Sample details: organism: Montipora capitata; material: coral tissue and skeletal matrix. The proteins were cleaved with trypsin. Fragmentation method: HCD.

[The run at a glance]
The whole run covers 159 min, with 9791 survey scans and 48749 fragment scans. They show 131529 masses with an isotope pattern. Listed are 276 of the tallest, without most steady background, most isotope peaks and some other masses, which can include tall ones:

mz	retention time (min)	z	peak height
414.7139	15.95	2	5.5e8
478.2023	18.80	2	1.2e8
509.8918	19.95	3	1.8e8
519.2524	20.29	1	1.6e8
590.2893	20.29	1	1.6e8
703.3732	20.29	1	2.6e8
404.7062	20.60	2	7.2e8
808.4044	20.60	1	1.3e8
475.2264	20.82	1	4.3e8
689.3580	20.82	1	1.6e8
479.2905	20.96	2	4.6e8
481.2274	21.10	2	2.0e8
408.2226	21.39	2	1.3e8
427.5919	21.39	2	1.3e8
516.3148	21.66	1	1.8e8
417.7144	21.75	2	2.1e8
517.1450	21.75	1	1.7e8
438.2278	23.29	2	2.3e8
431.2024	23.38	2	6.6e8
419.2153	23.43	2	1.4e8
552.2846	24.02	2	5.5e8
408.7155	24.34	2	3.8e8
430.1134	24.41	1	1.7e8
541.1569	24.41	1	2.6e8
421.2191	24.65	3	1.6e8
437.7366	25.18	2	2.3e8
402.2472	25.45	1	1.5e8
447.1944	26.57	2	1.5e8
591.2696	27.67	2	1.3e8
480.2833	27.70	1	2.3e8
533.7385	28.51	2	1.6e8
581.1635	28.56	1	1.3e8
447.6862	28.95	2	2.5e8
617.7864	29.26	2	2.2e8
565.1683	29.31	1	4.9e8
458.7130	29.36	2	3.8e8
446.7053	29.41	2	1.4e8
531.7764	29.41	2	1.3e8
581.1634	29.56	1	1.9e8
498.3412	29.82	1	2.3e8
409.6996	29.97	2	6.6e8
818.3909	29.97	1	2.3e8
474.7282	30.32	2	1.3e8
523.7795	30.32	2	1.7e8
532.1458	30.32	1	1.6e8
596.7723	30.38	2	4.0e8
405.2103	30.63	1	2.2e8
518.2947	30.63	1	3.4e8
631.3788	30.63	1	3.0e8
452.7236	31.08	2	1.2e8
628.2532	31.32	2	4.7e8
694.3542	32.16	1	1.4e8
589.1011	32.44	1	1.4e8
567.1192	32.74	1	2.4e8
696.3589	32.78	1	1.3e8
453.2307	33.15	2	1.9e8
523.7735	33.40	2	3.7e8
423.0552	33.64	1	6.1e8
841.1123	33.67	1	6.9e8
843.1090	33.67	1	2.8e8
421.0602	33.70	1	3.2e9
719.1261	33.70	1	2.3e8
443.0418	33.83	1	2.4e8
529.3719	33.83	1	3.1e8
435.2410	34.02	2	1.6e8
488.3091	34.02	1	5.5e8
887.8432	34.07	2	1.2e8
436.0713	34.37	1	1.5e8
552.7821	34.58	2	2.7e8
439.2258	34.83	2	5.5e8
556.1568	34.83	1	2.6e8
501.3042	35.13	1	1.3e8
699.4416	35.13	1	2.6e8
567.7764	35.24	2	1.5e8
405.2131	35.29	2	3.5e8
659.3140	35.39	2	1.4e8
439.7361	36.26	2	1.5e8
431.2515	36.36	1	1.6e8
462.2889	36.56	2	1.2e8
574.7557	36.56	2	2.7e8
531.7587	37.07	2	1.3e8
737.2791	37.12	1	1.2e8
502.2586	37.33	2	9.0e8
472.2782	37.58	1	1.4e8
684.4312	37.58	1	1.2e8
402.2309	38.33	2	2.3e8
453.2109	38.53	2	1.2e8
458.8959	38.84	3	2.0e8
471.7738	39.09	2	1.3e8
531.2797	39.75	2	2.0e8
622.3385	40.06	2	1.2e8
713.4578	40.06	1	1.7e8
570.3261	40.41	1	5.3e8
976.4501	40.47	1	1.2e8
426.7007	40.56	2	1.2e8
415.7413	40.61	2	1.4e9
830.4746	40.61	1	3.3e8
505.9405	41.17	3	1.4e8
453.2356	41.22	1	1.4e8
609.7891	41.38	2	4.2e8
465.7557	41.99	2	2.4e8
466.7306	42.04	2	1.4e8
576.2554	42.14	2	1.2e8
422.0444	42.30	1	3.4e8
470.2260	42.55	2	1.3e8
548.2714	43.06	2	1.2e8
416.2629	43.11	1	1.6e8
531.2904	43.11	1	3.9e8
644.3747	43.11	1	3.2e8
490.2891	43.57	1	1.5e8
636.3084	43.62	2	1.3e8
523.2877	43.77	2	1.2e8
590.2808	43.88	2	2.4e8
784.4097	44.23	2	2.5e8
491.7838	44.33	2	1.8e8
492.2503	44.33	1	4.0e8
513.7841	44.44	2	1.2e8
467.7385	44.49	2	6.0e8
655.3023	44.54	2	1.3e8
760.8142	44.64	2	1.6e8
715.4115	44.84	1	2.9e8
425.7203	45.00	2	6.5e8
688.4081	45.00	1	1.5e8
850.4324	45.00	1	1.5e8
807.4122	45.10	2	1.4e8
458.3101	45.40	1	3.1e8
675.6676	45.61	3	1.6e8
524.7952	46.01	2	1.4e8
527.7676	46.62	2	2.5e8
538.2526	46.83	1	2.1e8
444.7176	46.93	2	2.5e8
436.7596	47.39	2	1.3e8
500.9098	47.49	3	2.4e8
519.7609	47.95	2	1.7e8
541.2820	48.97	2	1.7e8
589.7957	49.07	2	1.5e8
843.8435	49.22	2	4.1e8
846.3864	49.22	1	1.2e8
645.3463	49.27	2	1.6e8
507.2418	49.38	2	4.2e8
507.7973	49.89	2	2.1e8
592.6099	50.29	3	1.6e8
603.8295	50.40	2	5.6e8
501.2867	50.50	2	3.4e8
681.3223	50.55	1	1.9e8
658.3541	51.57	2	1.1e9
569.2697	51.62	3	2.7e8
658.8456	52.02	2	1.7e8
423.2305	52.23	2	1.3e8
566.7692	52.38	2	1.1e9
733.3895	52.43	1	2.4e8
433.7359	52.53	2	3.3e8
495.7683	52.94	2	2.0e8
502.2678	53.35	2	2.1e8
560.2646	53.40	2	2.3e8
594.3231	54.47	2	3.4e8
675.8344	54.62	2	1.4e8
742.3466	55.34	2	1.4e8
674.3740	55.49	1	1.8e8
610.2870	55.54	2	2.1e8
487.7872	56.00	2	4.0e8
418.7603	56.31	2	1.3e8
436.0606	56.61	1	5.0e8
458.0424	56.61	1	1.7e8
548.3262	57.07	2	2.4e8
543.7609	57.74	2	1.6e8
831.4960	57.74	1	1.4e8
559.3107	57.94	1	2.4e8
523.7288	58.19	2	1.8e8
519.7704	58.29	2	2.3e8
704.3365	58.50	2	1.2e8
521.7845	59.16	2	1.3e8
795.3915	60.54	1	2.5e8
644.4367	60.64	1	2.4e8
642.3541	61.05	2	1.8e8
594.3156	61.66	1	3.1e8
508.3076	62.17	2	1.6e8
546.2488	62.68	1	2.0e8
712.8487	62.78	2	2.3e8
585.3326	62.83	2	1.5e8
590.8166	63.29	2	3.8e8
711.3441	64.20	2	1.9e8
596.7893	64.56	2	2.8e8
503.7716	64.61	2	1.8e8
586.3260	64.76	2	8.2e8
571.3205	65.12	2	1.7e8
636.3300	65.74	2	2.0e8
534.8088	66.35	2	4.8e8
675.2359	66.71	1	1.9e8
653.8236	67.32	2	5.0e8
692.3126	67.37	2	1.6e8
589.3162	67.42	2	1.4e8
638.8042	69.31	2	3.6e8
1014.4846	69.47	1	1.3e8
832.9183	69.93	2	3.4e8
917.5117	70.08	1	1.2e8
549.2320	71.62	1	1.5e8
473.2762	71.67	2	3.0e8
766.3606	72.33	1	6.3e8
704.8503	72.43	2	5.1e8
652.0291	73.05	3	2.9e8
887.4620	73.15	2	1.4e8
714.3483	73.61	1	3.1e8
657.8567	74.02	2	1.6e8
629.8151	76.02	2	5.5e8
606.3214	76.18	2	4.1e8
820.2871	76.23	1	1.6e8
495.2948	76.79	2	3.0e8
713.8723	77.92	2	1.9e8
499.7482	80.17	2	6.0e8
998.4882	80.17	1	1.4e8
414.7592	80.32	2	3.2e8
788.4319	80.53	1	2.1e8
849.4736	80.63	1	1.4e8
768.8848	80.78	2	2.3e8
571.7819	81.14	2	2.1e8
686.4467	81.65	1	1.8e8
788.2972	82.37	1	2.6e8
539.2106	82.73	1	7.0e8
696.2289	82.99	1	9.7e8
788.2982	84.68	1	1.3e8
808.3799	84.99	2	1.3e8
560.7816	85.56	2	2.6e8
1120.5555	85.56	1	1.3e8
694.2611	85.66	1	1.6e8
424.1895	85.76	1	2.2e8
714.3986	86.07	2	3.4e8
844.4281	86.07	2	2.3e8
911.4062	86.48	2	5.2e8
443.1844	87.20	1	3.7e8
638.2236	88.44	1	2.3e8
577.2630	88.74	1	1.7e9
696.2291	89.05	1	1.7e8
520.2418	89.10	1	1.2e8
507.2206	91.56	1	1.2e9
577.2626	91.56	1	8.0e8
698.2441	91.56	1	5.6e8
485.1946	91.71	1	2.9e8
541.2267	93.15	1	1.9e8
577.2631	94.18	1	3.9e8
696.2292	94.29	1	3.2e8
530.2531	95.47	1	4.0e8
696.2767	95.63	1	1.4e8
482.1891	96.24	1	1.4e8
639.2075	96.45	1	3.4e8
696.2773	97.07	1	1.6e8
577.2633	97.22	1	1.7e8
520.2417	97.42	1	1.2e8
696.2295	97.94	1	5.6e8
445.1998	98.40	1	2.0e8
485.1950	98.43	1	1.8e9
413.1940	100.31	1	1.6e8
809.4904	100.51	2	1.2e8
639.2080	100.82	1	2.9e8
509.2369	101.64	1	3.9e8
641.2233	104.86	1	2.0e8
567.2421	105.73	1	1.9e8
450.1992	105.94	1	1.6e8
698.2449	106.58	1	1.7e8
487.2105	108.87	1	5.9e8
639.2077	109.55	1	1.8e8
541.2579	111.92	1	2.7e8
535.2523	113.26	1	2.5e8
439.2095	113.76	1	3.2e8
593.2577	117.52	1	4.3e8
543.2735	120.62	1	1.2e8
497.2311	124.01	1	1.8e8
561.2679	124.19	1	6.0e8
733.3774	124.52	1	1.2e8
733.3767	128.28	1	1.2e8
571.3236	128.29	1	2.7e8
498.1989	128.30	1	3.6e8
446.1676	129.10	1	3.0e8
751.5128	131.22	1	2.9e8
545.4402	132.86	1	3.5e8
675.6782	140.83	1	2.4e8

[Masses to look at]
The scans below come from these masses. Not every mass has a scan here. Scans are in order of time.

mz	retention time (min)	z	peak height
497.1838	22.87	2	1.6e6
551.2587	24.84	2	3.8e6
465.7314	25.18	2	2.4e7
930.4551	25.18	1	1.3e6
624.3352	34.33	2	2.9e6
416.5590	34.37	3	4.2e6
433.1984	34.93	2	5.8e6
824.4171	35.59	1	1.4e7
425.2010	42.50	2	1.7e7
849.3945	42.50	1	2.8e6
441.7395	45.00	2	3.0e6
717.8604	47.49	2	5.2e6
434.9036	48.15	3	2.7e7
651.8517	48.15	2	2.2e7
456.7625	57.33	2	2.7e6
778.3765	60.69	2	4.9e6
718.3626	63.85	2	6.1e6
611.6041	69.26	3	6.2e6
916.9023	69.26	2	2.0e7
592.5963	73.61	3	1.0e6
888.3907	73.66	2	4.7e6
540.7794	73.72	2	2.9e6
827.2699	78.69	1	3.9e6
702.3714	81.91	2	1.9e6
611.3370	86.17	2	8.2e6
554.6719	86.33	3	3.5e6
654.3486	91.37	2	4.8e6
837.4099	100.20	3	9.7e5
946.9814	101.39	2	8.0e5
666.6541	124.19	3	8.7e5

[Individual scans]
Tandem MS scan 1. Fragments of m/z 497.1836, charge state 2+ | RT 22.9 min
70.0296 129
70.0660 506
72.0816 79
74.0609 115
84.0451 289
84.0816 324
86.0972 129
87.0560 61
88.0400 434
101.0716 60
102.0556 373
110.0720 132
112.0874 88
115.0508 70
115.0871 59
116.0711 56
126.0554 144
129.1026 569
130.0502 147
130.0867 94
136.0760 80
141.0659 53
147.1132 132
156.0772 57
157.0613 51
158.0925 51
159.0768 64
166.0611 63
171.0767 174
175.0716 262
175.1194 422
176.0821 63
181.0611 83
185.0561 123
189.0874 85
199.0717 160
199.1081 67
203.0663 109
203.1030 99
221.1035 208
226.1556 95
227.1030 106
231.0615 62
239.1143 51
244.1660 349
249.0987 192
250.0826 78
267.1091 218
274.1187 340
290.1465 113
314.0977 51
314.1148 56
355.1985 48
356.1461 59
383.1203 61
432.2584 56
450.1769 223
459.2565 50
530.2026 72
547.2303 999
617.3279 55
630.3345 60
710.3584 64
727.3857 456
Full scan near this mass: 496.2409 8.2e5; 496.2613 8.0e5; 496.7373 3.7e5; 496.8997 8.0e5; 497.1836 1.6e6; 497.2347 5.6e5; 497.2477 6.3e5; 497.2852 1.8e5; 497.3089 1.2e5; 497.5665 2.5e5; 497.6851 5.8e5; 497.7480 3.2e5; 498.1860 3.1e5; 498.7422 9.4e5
Peptide call: ESDDPC[+57.0215]DR (almost certain)
Fragment assignments:
y1: 175.1194
y2: 290.1465
y3: 450.1769
y4: 547.2303
y4(2+): 274.1187
y1-17: 158.0925
y4-17: 530.2026
b2-18: 199.0717
b3-18: 314.0977
a1: 102.0556
a2: 189.0874
Imm-P: 70.0660
Imm-E-18: 84.0451
Imm-D: 88.0400
Imm-R-17: 112.0874

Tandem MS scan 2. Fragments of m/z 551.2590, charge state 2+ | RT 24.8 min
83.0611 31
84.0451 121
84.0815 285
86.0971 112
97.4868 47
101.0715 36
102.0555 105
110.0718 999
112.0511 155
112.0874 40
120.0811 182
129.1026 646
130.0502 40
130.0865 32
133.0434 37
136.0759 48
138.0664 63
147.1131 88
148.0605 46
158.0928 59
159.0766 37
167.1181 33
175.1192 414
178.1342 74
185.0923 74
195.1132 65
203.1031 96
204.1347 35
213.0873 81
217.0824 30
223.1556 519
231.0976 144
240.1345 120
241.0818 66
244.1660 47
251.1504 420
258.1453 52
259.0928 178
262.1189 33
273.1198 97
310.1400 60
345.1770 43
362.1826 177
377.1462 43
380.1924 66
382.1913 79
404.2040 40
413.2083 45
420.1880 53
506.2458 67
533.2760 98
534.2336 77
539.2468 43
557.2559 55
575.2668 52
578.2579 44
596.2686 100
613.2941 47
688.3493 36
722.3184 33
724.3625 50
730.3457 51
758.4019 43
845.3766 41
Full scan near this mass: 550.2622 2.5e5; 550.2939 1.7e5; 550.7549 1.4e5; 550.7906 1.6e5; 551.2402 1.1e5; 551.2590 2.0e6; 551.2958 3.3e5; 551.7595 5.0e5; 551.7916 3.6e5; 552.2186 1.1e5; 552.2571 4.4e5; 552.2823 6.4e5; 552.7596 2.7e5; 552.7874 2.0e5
Peptide call: HLESEKTEE (almost certain)
Fragment assignments:
y1: 148.0605
y4: 506.2458
y6: 722.3184
b2: 251.1504
b3: 380.1924
b5: 596.2686
b6: 724.3625
b7(2+): 413.2083
y1-18: 130.0502
y2-18: 259.0928
b3-18: 362.1826
b5-18: 578.2579
b7-18(2+): 404.2040
a2: 223.1556
int(TE-28): 203.1031
int(TE-18): 213.0873
int(ES): 217.0824
int(TE): 231.0976
int(EK-18): 240.1345
int(EK): 258.1453
int(SEK): 345.1770
Imm-E-18: 84.0451
Imm-K-17: 84.0815
Imm-L/I: 86.0971
Imm-E: 102.0555
Imm-H: 110.0718

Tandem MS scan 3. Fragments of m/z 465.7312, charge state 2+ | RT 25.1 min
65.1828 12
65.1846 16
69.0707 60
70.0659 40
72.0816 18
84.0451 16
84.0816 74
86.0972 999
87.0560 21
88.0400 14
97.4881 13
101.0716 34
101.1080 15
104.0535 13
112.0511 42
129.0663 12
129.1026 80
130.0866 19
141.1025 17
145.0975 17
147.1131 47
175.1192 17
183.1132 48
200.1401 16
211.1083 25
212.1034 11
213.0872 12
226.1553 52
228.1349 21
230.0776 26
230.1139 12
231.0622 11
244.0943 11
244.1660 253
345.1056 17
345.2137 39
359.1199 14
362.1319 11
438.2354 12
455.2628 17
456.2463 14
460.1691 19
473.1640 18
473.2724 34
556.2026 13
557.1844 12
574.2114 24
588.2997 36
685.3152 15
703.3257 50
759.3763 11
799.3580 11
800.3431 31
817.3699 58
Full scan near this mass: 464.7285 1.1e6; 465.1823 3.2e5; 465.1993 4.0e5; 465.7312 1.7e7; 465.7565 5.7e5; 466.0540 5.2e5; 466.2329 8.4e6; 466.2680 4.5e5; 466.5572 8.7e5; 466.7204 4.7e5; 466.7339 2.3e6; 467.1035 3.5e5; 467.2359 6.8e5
Peptide call: INDDQTPK (almost certain)
Fragment assignments:
y1: 147.1131
y2: 244.1660
y3: 345.2137
y4: 473.2724
y5: 588.2997
y6: 703.3257
y7: 817.3699
b2: 228.1349
y1-18: 129.1026
y1-17: 130.0866
y2-18: 226.1553
y4-18: 455.2628
y4-17: 456.2463
y6-18: 685.3152
y7-18: 799.3580
y7-17: 800.3431
b2-17: 211.1083
a2: 200.1401
int(QT-18): 212.1034
int(ND): 230.0776
int(QT): 230.1139
int(DD): 231.0622
int(DQ): 244.0943
int(NDD): 345.1056
int(DDQ): 359.1199
int(DDQT): 460.1691
int(NDDQ): 473.1640
Imm-P: 70.0659
Imm-Q-17: 84.0451
Imm-K-17: 84.0816
Imm-L/I: 86.0972
Imm-N: 87.0560
Imm-D: 88.0400
Imm-Q: 101.0716
Imm-K: 101.1080

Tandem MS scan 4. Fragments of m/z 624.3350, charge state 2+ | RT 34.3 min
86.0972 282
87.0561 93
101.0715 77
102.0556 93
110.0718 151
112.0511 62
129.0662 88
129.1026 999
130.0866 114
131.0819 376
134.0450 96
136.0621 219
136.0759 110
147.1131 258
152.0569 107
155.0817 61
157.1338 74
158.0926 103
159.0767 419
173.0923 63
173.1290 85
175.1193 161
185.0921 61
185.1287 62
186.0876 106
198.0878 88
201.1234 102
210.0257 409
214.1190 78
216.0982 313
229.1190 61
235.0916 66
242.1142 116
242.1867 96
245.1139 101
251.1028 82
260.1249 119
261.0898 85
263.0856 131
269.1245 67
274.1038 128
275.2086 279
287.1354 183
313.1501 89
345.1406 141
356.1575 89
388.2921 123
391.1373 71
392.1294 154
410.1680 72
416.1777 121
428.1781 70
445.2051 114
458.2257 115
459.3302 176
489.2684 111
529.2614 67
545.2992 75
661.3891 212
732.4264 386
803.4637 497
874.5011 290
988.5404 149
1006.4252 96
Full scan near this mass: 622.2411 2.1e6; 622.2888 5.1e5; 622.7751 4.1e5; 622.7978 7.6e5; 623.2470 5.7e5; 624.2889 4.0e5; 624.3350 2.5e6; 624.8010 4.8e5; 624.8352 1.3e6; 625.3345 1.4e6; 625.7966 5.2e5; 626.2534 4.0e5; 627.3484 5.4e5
Peptide call: SATNAAASDALKK (almost certain)
Fragment assignments:
y1: 147.1131
y2: 275.2086
y3: 388.2921
y4: 459.3302
y6: 661.3891
y7: 732.4264
y8: 803.4637
y9: 874.5011
y10: 988.5404
y11(2+): 545.2992
b2: 159.0767
b3: 260.1249
b5: 445.2051
y1-18: 129.1026
y1-17: 130.0866
b3-18: 242.1142
b4-18: 356.1575
b5-17: 428.1781
a2: 131.0819
int(AT-18): 155.0817
int(AL-28): 157.1338
int(NA-28): 158.0926
int(AT): 173.0923
int(AL): 185.1287
int(NA): 186.0876
int(TN-18): 198.0878
int(AAA): 214.1190
int(TN): 216.0982
int(LK): 242.1867
int(ATN-18): 269.1245
int(ASD): 274.1038
int(ATN): 287.1354
int(AASD): 345.1406
Imm-L/I: 86.0972
Imm-N: 87.0561

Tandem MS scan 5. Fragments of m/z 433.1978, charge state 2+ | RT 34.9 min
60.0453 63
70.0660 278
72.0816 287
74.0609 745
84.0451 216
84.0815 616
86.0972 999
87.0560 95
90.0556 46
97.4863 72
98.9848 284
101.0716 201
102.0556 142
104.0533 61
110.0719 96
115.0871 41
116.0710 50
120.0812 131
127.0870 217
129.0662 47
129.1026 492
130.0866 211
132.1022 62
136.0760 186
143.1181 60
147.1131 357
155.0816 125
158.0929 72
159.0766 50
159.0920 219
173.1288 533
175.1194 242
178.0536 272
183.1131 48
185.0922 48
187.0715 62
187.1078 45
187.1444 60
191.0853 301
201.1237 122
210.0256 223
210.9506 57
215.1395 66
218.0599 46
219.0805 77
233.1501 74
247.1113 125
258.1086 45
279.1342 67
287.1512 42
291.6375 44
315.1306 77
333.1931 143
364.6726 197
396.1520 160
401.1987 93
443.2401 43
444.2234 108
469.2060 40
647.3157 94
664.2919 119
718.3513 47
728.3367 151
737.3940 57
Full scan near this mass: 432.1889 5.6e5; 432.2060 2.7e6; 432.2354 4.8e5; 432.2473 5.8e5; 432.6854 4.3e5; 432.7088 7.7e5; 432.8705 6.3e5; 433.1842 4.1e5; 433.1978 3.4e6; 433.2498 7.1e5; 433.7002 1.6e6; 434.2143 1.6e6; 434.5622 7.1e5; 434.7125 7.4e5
Peptide call: M[+15.9949]AGEQWK (more likely than not)
Fragment assignments:
y1: 147.1131
y2: 333.1931
y5: 647.3157
y6: 718.3513
b2: 219.0805
y1-18: 129.1026
y1-17: 130.0866
y3-18: 443.2401
y3-17: 444.2234
b2-64: 155.0816
b5-64: 469.2060
a2: 191.0853
precursor-64(2+): 401.1987
Imm-E-18: 84.0451
Imm-K-17: 84.0815
Imm-Q: 101.0716
Imm-E: 102.0556
Imm-M: 104.0533
Imm-W: 159.0920

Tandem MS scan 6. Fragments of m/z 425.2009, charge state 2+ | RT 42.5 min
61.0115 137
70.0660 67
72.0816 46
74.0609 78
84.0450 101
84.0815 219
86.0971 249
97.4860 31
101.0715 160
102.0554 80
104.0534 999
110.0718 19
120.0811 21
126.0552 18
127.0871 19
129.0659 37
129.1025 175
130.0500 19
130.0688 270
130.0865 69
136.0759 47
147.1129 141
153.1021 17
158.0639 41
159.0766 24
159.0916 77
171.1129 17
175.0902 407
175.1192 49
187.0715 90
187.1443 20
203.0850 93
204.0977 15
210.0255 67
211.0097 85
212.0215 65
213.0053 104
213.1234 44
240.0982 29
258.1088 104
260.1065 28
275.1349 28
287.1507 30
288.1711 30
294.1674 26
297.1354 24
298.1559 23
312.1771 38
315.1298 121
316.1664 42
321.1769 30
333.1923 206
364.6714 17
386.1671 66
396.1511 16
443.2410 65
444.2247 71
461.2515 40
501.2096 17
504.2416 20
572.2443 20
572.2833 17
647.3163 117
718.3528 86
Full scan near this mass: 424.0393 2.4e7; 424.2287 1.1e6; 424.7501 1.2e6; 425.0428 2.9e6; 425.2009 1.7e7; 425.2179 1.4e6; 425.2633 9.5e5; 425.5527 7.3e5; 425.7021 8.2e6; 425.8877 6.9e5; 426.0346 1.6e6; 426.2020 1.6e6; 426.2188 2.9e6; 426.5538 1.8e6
Peptide call: MAGEQWK (highly likely)
Fragment assignments:
y1: 147.1129
y2: 333.1923
y3: 461.2515
y5: 647.3163
y6: 718.3528
b2: 203.0850
b3: 260.1065
y1-18: 129.1025
y1-17: 130.0865
y2-17: 316.1664
y3-18: 443.2410
y3-17: 444.2247
y4-18: 572.2833
a2: 175.0902
int(AG): 129.0659
int(GE-28): 159.0766
int(GE): 187.0715
int(EQ-18): 240.0982
int(EQ): 258.1088
int(GEQ): 315.1298
int(AGEQ): 386.1671
int(GEQW): 501.2096
Imm-E-18: 84.0450
Imm-K-17: 84.0815
Imm-Q: 101.0715
Imm-E: 102.0554
Imm-M: 104.0534
Imm-W: 159.0916

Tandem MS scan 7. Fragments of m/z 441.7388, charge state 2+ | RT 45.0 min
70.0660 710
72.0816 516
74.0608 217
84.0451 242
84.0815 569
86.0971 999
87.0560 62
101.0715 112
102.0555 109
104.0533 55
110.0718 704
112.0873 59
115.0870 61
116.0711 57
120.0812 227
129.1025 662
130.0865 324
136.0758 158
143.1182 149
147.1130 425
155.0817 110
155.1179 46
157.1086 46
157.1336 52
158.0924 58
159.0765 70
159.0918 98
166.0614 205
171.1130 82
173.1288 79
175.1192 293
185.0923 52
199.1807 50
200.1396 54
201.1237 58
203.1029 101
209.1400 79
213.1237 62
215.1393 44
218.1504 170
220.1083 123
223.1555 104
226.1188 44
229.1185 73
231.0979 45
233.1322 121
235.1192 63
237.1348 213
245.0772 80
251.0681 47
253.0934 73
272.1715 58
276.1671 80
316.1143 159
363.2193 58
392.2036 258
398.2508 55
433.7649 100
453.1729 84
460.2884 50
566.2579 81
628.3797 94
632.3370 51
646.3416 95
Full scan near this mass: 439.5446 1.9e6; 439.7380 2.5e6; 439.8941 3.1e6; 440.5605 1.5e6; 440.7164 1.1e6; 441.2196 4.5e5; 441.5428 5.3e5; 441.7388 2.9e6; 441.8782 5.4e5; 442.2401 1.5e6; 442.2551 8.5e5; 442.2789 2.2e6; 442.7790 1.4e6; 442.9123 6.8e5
Peptide call: VHDEALAK (highly likely)
Fragment assignments:
y1: 147.1130
y2: 218.1504
y6: 646.3416
y7(2+): 392.2036
b2: 237.1348
y1-18: 129.1025
y1-17: 130.0865
y2-18: 200.1396
y2-17: 201.1237
a2: 209.1400
int(DEA): 316.1143
int(HDEA): 453.1729
Imm-V: 72.0816
Imm-E-18: 84.0451
Imm-K-17: 84.0815
Imm-L/I: 86.0971
Imm-E: 102.0555
Imm-H: 110.0718

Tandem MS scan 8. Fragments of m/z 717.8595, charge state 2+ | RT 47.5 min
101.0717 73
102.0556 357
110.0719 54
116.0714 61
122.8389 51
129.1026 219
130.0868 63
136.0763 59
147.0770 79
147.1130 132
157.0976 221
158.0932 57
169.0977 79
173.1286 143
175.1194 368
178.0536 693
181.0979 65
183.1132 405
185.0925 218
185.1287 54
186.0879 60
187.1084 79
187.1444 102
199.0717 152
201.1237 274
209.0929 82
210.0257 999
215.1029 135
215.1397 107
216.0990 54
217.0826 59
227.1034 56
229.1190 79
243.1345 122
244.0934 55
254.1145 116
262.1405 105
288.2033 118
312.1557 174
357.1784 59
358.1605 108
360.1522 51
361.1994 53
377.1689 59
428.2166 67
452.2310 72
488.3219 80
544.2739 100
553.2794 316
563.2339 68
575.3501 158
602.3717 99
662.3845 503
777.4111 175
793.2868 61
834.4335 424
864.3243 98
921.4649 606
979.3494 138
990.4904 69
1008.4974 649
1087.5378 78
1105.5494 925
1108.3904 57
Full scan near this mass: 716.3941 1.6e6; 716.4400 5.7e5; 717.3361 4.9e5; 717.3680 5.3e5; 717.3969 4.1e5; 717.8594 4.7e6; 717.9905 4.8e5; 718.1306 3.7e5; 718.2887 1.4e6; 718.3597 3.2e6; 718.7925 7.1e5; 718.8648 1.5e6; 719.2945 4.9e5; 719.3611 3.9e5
Peptide call: LSEPSSGDSSTVIR (almost certain)
Fragment assignments:
y1: 175.1194
y2: 288.2033
y4: 488.3219
y5: 575.3501
y6: 662.3845
y7: 777.4111
y8: 834.4335
y9: 921.4649
y10: 1008.4974
y11: 1105.5494
y11(2+): 553.2794
b2: 201.1237
y1-17: 158.0932
y9-18(2+): 452.2310
y10-18: 990.4904
y11-18: 1087.5378
y11-18(2+): 544.2739
b2-18: 183.1132
b3-18: 312.1557
a2: 173.1286
int(PS-28): 157.0976
int(PS): 185.0925
int(SE-18): 199.0717
int(EP-18): 209.0929
int(SE): 217.0826
int(EP): 227.1034
Imm-E: 102.0556

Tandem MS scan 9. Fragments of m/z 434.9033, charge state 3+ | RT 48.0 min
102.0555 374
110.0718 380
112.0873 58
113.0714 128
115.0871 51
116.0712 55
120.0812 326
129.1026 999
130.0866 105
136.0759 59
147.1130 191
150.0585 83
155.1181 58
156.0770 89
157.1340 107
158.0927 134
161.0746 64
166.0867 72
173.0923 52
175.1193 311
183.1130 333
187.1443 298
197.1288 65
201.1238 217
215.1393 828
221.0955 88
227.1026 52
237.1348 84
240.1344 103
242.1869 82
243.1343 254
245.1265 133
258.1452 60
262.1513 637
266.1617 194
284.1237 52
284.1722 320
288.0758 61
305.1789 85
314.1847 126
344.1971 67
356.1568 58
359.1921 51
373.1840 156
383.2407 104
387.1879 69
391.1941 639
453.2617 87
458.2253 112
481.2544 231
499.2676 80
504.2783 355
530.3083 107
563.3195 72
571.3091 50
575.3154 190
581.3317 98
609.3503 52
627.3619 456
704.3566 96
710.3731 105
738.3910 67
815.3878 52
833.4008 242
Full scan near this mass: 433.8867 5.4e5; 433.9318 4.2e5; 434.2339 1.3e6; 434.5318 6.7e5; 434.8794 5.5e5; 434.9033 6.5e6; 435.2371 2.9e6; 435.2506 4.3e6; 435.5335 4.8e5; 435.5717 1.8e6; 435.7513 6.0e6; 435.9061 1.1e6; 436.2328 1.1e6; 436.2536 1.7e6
Peptide call: unassigned

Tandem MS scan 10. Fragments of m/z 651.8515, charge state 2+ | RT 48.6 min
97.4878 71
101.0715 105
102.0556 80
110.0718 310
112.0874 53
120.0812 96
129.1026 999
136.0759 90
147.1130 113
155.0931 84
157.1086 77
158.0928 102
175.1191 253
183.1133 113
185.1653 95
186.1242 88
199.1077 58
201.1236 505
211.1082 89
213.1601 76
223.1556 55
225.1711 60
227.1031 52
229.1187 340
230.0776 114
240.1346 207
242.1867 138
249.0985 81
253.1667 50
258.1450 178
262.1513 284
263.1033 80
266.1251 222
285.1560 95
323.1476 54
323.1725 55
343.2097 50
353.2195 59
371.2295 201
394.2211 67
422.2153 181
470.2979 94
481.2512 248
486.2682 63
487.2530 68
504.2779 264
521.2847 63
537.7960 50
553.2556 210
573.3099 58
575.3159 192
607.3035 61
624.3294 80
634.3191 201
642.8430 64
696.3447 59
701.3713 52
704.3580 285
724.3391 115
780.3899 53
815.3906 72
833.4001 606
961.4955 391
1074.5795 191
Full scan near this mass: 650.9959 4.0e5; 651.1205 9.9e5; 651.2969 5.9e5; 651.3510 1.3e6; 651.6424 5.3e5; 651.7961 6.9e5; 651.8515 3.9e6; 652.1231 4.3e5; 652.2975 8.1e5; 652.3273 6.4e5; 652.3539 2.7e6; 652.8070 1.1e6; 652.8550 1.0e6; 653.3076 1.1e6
Peptide call: EVIKEEAVE[+14.0157]SR (highly likely)
Fragment assignments:
y1: 175.1191
y2: 262.1513
y4: 504.2779
y5: 575.3159
y6: 704.3580
y7: 833.4001
y8: 961.4955
y8(2+): 481.2512
y9: 1074.5795
y9(2+): 537.7960
b2: 229.1187
b4: 470.2979
y1-18: 157.1086
y1-17: 158.0928
y4-18: 486.2682
y4-17: 487.2530
y7-18: 815.3906
b2-18: 211.1082
a1: 102.0556
a2: 201.1236
precursor-18(2+): 642.8430
int(VI-28): 185.1653
int(VI): 213.1601
int(KE-18): 240.1346
int(IK): 242.1867
int(KE): 258.1450
int(IKE-18): 353.2195
int(IKE): 371.2295
Imm-R-17: 112.0874

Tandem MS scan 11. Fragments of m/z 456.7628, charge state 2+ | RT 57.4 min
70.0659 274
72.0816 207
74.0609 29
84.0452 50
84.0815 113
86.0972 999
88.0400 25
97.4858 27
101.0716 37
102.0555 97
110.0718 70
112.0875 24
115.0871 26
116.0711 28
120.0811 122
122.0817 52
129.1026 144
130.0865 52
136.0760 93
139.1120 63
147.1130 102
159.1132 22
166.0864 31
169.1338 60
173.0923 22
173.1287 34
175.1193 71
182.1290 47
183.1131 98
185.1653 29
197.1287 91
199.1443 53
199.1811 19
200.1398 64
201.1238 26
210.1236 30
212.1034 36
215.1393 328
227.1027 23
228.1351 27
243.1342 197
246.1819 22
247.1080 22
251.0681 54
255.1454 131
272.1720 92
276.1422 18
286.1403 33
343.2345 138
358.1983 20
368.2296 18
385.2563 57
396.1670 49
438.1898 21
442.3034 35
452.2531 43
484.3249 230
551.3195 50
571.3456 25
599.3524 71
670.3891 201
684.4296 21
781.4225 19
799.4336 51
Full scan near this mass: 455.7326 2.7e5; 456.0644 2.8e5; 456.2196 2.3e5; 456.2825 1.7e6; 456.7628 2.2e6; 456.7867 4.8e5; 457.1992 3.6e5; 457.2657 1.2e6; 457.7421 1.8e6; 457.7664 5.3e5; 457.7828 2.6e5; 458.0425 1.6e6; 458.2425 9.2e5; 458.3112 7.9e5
Peptide call: LEADVLPR (almost certain)
Fragment assignments:
y1: 175.1193
y2: 272.1720
y3: 385.2563
y4: 484.3249
y5: 599.3524
y6: 670.3891
y7: 799.4336
b2: 243.1342
y2-17: 255.1454
y3-17: 368.2296
y7-18: 781.4225
a2: 215.1393
int(ADV): 286.1403
Imm-P: 70.0659
Imm-V: 72.0816
Imm-E-18: 84.0452
Imm-L/I: 86.0972
Imm-D: 88.0400
Imm-E: 102.0555
Imm-R-17: 112.0875

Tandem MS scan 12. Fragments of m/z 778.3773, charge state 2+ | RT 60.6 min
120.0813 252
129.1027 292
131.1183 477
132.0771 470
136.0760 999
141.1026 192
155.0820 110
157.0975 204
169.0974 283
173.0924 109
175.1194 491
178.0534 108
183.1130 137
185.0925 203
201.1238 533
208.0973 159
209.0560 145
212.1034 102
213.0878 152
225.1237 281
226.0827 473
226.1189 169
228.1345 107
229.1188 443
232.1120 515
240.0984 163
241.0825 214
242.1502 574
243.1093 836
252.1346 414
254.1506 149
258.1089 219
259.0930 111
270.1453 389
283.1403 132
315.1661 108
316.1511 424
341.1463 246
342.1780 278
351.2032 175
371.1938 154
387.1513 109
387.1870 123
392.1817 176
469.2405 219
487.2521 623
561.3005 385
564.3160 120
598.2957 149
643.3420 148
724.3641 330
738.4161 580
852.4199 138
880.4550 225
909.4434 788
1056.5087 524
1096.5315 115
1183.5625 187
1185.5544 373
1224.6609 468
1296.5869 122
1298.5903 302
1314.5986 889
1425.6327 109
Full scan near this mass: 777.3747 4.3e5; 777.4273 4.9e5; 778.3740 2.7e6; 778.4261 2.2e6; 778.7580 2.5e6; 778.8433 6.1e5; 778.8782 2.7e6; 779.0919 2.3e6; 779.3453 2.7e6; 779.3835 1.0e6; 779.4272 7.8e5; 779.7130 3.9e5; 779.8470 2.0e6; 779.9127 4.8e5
Peptide call: IQEEFGQYGTVER (almost certain)
Fragment assignments:
y1: 175.1194
y5: 561.3005
y6: 724.3641
y7: 852.4199
y8: 909.4434
y9: 1056.5087
y10: 1185.5544
y11: 1314.5986
b2: 242.1502
b3: 371.1938
y4-17: 487.2521
y11-18: 1296.5869
y12-17: 1425.6327
b2-17: 225.1237
int(QEE): 387.1513
int(GTVE): 387.1870
Imm-F: 120.0813
Imm-Y: 136.0760

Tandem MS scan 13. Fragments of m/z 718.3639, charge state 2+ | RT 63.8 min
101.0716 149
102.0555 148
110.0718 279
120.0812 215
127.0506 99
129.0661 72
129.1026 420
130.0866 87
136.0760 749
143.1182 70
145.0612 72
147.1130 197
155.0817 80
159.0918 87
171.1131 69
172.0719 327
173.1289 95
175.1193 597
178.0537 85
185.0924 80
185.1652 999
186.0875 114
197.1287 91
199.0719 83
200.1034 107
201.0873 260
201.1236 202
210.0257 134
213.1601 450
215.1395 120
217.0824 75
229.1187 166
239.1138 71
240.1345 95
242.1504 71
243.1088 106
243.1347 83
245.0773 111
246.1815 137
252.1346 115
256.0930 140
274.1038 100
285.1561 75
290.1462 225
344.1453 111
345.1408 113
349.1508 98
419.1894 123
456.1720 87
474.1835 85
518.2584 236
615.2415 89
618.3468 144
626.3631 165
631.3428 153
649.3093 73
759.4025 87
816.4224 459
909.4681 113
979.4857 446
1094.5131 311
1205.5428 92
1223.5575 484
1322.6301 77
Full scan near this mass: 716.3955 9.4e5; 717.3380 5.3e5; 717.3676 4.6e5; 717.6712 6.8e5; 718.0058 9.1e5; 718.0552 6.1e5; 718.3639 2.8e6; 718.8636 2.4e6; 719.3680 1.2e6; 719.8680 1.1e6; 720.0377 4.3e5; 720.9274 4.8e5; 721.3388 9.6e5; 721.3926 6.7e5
Peptide call: IVEDYGQIVEDR (highly likely)
Fragment assignments:
y1: 175.1193
y2: 290.1462
y3: 419.1894
y4: 518.2584
y5: 631.3428
y6: 759.4025
y7: 816.4224
y8: 979.4857
y9: 1094.5131
y10: 1223.5575
y11: 1322.6301
b2: 213.1601
y10-18: 1205.5428
a2: 185.1652
int(GQ): 186.0875
int(VE-28): 201.1236
int(ED-28): 217.0824
int(VE): 229.1187
int(QI): 242.1504
int(ED): 245.0773
int(VED): 344.1453
int(YGQ): 349.1508
Imm-Q: 101.0716
Imm-E: 102.0555
Imm-Y: 136.0760

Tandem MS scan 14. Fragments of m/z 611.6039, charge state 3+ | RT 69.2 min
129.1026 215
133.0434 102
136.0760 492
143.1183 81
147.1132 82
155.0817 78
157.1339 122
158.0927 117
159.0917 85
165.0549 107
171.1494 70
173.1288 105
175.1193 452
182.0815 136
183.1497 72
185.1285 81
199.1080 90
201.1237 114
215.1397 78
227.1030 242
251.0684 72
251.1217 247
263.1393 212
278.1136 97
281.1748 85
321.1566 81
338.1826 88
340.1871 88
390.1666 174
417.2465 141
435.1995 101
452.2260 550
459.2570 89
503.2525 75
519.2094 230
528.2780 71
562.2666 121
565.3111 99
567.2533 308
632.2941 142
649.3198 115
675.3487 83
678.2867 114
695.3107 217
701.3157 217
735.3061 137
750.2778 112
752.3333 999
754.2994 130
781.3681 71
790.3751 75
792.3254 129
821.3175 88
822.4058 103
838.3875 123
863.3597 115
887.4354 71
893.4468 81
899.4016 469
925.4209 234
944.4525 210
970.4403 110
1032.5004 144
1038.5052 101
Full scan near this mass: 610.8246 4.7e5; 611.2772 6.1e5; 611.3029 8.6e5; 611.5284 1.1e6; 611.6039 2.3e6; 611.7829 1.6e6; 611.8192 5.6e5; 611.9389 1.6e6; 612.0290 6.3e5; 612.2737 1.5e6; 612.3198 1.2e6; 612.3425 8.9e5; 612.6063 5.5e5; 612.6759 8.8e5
Peptide call: LPEYEC[+57.0215]AAFGQDNYR (almost certain)
Fragment assignments:
y1: 175.1193
y2: 338.1826
y3: 452.2260
y4: 567.2533
y5: 695.3107
y6: 752.3333
y7: 899.4016
y8: 970.4403
b3: 340.1871
b4: 503.2525
b5: 632.2941
b6: 792.3254
b7: 863.3597
y1-17: 158.0927
y2-17: 321.1566
y3-17: 435.1995
y5-17: 678.2867
y6-17: 735.3061
a2: 183.1497
int(PE-28): 199.1080
int(PE): 227.1030
int(NY): 278.1136
int(PEY): 390.1666
int(PEYE): 519.2094
int(PEYEC[+57.0215]A): 750.2778
Imm-C(cam): 133.0434
Imm-Y: 136.0760

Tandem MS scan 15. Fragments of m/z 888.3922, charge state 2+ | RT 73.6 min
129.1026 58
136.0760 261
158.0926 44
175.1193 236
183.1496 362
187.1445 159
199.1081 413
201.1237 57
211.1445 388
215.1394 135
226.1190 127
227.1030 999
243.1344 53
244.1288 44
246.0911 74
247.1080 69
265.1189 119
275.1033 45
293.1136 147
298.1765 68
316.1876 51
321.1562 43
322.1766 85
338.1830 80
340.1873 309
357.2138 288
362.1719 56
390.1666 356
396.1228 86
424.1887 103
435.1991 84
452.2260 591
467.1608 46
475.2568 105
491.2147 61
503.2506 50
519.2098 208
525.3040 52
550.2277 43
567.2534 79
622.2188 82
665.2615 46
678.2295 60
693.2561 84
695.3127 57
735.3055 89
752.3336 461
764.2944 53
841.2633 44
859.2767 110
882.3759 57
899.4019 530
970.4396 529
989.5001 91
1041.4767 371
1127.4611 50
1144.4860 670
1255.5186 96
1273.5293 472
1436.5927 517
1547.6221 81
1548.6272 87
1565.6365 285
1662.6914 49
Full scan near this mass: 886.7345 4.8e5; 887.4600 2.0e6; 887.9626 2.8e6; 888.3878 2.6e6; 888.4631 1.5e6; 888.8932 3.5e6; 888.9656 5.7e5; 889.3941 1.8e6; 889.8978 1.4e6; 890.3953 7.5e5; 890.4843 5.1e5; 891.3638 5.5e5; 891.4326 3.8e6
Compared with scan 14, this peptide measures about 57.02 Da lighter. Recurring here: that scan's y1, y2, y3, y4, y5, y6, y7 and y8. Shifted by that mass: scan 14's b6 to 735.3055.
Peptide call: LPEYECAAFGQDNYR (almost certain)
Fragment assignments:
y1: 175.1193
y2: 338.1830
y3: 452.2260
y4: 567.2534
y5: 695.3127
y6: 752.3336
y7: 899.4019
y8: 970.4396
y9: 1041.4767
y10: 1144.4860
y11: 1273.5293
y12: 1436.5927
y13: 1565.6365
y14: 1662.6914
b2: 211.1445
b3: 340.1873
b4: 503.2506
b6: 735.3055
y1-17: 158.0926
y2-17: 321.1562
y3-17: 435.1991
y4-17: 550.2277
y7-17: 882.3759
y10-17: 1127.4611
y11-18: 1255.5186
y13-18: 1547.6221
b3-18: 322.1766
a2: 183.1496
a4: 475.2568
int(PE-28): 199.1081
int(PE): 227.1030
int(CAA): 246.0911
int(EY-28): 265.1189
int(EY-18): 275.1033
int(EY): 293.1136
int(PEY): 390.1666
int(YEC): 396.1228
int(YECA): 467.1608
int(PEYE): 519.2098
int(PEYEC): 622.2188
int(PEYECA): 693.2561
Imm-Y: 136.0760
y13-18 isotope: 1548.6272

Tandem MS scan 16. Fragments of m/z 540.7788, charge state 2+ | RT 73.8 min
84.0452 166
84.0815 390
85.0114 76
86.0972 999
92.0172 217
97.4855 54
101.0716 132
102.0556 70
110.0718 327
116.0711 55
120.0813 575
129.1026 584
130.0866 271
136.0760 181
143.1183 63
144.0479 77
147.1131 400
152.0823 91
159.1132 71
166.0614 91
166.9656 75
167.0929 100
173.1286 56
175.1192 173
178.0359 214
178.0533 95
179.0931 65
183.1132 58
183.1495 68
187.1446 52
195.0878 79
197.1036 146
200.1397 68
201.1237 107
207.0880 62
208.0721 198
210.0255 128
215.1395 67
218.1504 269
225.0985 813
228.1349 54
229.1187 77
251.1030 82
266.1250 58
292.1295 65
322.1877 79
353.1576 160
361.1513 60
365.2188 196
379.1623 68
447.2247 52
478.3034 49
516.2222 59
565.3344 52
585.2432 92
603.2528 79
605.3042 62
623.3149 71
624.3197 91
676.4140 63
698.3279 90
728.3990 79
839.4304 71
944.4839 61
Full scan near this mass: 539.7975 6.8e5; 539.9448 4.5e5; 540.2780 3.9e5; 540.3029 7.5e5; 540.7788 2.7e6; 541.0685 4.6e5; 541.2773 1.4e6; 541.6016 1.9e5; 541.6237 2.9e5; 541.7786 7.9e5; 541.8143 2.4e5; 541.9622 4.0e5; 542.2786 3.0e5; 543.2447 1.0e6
Peptide call: SHQYSIFAK (almost certain)
Fragment assignments:
y1: 147.1131
y2: 218.1504
y3: 365.2188
y4: 478.3034
y5: 565.3344
y6: 728.3990
b2: 225.0985
b3: 353.1576
b4: 516.2222
b5: 603.2528
y1-18: 129.1026
y1-17: 130.0866
y2-18: 200.1397
y2-17: 201.1237
y7-17: 839.4304
b2-18: 207.0880
b5-18: 585.2432
b6-18: 698.3279
a2: 197.1036
int(YS): 251.1030
int(HQ): 266.1250
int(QY): 292.1295
int(QYS-18): 361.1513
int(QYS): 379.1623
Imm-Q-17: 84.0452
Imm-K-17: 84.0815
Imm-L/I: 86.0972
Imm-Q: 101.0716
Imm-H: 110.0718
Imm-F: 120.0813
Imm-Y: 136.0760

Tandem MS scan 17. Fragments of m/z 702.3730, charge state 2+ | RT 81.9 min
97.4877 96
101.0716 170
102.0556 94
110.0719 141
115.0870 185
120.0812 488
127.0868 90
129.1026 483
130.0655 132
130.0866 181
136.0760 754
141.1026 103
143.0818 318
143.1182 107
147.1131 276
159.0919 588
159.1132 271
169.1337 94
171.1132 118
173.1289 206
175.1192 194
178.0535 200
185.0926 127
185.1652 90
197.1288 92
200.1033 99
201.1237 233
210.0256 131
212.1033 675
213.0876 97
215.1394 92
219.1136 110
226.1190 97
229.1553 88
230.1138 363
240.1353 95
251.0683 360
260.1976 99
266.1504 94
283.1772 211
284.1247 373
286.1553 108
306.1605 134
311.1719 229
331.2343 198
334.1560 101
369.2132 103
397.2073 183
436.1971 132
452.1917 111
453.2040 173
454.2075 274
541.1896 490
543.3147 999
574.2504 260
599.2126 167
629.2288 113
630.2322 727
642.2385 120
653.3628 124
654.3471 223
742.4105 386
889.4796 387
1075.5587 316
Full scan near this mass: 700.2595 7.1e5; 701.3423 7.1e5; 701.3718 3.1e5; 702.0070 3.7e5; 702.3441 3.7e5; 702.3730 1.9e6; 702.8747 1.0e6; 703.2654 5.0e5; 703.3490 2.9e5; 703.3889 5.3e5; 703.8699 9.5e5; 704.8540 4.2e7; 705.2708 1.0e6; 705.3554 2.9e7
Peptide call: AGSLWFAQPDALK (almost certain)
Fragment assignments:
y1: 147.1131
y2: 260.1976
y3: 331.2343
y5: 543.3147
y7: 742.4105
y8: 889.4796
y9: 1075.5587
y1-18: 129.1026
y1-17: 130.0866
y6-18: 653.3628
y6-17: 654.3471
b4-18: 311.1719
a2: 101.0716
int(PDA): 284.1247
int(PDAL): 397.2073
Imm-F: 120.0812
Imm-W: 159.0919

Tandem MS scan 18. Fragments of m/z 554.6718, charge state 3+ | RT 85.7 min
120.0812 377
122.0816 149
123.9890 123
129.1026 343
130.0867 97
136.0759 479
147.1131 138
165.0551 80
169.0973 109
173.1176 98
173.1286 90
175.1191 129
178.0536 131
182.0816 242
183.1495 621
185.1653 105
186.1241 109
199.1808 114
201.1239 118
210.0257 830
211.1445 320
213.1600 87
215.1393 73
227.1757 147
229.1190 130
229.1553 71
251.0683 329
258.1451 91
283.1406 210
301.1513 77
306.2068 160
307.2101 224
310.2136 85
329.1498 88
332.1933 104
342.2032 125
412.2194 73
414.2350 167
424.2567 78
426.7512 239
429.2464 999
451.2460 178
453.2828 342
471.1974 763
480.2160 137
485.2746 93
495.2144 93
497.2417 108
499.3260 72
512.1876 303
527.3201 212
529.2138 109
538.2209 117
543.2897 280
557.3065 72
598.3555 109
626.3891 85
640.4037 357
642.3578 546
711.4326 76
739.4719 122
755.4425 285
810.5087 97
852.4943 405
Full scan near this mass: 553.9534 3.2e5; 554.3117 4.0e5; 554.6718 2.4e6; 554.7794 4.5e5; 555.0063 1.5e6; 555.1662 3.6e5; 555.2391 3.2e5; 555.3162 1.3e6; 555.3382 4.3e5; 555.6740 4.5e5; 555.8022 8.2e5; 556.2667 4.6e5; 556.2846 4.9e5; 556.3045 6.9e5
Peptide call: LGKDILVAPIVNPGQK (almost certain)
Fragment assignments:
y1: 147.1131
y3: 332.1933
y4: 429.2464
y5: 543.2897
y6: 642.3578
y7: 755.4425
y8: 852.4943
y8(2+): 426.7512
b4: 414.2350
b5: 527.3201
b6: 640.4037
b7: 739.4719
b8: 810.5087
y1-18: 129.1026
y1-17: 130.0867
y2-17: 258.1451
y4-17: 412.2194
a5: 499.3260
int(PGQ): 283.1406
int(GKD): 301.1513
int(PIV): 310.2136
int(DIL): 342.2032
int(PIVN): 424.2567

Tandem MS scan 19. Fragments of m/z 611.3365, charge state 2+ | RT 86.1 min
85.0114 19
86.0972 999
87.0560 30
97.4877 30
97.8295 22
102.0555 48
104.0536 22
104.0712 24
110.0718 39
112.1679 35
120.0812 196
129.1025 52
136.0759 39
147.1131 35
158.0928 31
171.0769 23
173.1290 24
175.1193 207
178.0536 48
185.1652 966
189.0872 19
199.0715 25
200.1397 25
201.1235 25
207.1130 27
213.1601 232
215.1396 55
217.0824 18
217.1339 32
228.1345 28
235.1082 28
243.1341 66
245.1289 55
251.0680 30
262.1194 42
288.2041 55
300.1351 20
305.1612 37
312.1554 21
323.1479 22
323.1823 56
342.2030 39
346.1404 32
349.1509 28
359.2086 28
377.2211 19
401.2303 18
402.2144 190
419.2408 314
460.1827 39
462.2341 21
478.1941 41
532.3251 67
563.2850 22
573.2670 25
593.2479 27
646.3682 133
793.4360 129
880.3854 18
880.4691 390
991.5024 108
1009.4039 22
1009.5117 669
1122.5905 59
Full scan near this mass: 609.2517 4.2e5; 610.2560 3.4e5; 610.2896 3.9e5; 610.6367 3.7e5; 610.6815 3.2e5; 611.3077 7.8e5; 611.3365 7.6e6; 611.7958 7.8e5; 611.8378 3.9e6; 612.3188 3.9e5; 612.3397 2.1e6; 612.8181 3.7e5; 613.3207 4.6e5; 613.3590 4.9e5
Peptide call: VIESFNIPFR (almost certain)
Fragment assignments:
y1: 175.1193
y3: 419.2408
y4: 532.3251
y5: 646.3682
y6: 793.4360
y7: 880.4691
y8: 1009.5117
y9: 1122.5905
b2: 213.1601
b3: 342.2030
y1-17: 158.0928
y2-17: 305.1612
y3-18: 401.2303
y3-17: 402.2144
y8-18: 991.5024
a2: 185.1652
int(ES-28): 189.0872
int(ES-18): 199.0715
int(NI-28): 200.1397
int(SF-28): 207.1130
int(IE-28): 215.1396
int(ES): 217.0824
int(PF-28): 217.1339
int(NI): 228.1345
int(SF): 235.1082
int(IE): 243.1341
int(PF): 245.1289
int(FN): 262.1194
int(SFN): 349.1509
int(SFNI): 462.2341
int(ESFN): 478.1941
Imm-L/I: 86.0972
Imm-N: 87.0560
Imm-E: 102.0555
Imm-F: 120.0812

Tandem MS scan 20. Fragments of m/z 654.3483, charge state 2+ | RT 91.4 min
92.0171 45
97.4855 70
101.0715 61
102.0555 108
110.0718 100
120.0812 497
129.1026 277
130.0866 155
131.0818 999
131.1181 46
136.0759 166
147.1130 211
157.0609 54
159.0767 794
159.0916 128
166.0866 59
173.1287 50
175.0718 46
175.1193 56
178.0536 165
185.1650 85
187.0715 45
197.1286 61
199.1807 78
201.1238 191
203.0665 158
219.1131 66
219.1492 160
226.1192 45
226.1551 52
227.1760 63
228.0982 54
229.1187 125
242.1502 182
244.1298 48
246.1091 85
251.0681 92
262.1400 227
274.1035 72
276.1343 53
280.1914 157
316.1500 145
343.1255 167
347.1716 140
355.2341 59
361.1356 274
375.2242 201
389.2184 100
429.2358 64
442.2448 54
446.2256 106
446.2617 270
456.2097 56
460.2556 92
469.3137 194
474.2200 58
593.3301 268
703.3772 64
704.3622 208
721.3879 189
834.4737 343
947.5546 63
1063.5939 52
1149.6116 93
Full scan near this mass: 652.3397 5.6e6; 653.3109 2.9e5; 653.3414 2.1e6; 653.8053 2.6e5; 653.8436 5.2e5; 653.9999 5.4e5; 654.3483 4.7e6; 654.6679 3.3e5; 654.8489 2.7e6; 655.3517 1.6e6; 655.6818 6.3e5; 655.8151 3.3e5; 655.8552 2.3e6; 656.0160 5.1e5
Peptide call: SASDIIQFALDK (almost certain)
Fragment assignments:
y1: 147.1130
y2: 262.1400
y3: 375.2242
y4: 446.2617
y5: 593.3301
y6: 721.3879
y7: 834.4737
y8: 947.5546
y10: 1149.6116
b2: 159.0767
b3: 246.1091
b4: 361.1356
b5: 474.2200
y1-18: 129.1026
y1-17: 130.0866
y2-18: 244.1298
y4-17: 429.2358
y6-18: 703.3772
y6-17: 704.3622
b3-18: 228.0982
b4-18: 343.1255
b5-18: 456.2097
a2: 131.0818
a5: 446.2256
int(SD-28): 175.0718
int(II-28): 199.1807
int(DI-28): 201.1238
int(SD): 203.0665
int(FA): 219.1131
int(II): 227.1760
int(DI): 229.1187
int(IQ): 242.1502
int(ASD): 274.1035
int(QF): 276.1343
int(SDI): 316.1500
int(QFA): 347.1716
int(IIQ): 355.2341
int(IQF): 389.2184
int(IQFA): 460.2556
Imm-Q: 101.0715
Imm-F: 120.0812

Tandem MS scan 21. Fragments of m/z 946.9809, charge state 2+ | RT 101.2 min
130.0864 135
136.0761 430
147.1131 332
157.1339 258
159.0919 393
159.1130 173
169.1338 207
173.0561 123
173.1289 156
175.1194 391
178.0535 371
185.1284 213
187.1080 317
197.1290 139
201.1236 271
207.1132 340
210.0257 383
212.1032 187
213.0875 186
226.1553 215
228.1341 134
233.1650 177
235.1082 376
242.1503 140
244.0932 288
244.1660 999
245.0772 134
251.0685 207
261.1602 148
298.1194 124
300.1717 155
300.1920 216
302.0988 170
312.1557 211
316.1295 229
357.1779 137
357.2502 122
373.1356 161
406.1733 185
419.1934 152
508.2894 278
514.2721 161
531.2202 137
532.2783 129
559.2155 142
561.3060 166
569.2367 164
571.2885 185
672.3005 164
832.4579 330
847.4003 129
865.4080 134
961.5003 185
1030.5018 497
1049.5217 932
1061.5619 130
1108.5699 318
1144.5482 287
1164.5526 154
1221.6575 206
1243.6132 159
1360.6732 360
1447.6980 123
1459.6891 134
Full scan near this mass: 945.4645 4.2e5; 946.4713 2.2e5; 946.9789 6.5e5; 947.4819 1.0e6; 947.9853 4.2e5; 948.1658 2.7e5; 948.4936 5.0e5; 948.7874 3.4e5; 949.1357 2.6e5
Peptide call: IAGDEWLFEGP[+15.9949]GTFIPK (more likely than not)
Fragment assignments:
y1: 147.1131
y2: 244.1660
y3: 357.2502
y8: 832.4579
y9: 961.5003
y10: 1108.5699
y11: 1221.6575
b2: 185.1284
b3: 242.1503
b4: 357.1779
b6: 672.3005
y1-17: 130.0864
y2-18: 226.1553
a2: 157.1339
int(AGD): 244.0932
int(GDE): 302.0988
int(AGDE): 373.1356
int(P[+15.9949]GTF): 419.1934
int(P[+15.9949]GTFI): 532.2783
Imm-W: 159.0919

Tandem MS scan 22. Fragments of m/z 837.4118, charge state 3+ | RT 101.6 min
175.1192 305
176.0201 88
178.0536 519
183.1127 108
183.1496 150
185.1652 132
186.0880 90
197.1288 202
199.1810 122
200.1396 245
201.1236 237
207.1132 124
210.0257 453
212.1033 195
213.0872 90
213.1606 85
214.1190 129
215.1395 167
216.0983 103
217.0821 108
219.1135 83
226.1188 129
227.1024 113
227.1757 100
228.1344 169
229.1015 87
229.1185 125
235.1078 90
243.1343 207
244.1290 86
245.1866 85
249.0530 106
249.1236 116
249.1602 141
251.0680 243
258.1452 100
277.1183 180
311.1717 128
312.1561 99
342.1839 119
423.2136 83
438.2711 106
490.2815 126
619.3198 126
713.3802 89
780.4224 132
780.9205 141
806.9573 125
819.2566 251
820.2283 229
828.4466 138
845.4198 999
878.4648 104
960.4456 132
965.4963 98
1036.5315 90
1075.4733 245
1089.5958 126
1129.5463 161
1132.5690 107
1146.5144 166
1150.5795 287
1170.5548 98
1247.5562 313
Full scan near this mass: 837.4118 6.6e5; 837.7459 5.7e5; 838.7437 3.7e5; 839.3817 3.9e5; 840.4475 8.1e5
Peptide call: E[+14.0157]TGSSK[+14.0157]LFSANITADDPEEMIAR (more likely than not)
Fragment assignments:
y1: 175.1192
y4: 490.2815
y5: 619.3198
y7: 845.4198
y7(2+): 423.2136
y8: 960.4456
y9: 1075.4733
y10: 1146.5144
y11: 1247.5562
b8: 878.4648
b9: 965.4963
b10: 1036.5315
b11: 1150.5795
b2-18: 227.1024
b7-18: 713.3802
b11-18: 1132.5690

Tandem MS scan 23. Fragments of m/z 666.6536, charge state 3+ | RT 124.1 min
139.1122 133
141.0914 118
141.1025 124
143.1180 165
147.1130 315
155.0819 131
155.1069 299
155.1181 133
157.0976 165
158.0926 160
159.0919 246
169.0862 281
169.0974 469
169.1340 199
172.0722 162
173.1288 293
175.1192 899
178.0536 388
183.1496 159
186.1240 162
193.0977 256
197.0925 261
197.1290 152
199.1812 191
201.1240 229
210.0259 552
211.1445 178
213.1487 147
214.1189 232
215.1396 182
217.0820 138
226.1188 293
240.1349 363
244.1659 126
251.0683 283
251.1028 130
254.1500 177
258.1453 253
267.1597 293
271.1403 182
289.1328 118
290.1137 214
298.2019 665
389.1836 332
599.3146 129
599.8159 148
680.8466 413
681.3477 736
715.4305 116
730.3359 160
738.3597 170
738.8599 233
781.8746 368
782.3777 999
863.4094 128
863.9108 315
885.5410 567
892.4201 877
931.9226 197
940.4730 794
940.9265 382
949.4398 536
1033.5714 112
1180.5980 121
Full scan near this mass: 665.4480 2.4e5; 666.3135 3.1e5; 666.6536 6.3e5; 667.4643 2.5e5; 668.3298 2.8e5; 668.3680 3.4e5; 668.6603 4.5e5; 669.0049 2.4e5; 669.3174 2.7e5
Peptide call: unknown

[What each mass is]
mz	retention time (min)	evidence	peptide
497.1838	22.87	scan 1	ESDDPC[+57.0215]DR
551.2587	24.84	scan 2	HLESEKTEE
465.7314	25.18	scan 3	INDDQTPK
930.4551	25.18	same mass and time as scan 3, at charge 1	INDDQTPK
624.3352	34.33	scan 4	SATNAAASDALKK
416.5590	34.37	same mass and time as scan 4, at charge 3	SATNAAASDALKK
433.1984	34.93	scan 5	M[+15.9949]AGEQWK (uncertain)
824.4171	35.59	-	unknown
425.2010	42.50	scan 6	MAGEQWK
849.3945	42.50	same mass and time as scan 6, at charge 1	MAGEQWK
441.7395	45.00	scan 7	VHDEALAK
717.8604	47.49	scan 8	LSEPSSGDSSTVIR
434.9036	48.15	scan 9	unknown
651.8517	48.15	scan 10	EVIKEEAVE[+14.0157]SR
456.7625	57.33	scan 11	LEADVLPR
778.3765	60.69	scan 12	IQEEFGQYGTVER
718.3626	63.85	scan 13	IVEDYGQIVEDR
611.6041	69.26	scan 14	LPEYEC[+57.0215]AAFGQDNYR
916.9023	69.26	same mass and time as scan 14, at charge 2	LPEYEC[+57.0215]AAFGQDNYR
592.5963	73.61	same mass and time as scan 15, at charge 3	LPEYECAAFGQDNYR
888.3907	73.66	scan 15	LPEYECAAFGQDNYR
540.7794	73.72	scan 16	SHQYSIFAK
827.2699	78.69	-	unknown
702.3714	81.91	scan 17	AGSLWFAQPDALK
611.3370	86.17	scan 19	VIESFNIPFR
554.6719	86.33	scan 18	LGKDILVAPIVNPGQK
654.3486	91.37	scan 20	SASDIIQFALDK
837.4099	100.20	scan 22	E[+14.0157]TGSSK[+14.0157]LFSANITADDPEEMIAR (uncertain)
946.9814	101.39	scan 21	IAGDEWLFEGP[+15.9949]GTFIPK (uncertain)
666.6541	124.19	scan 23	unknown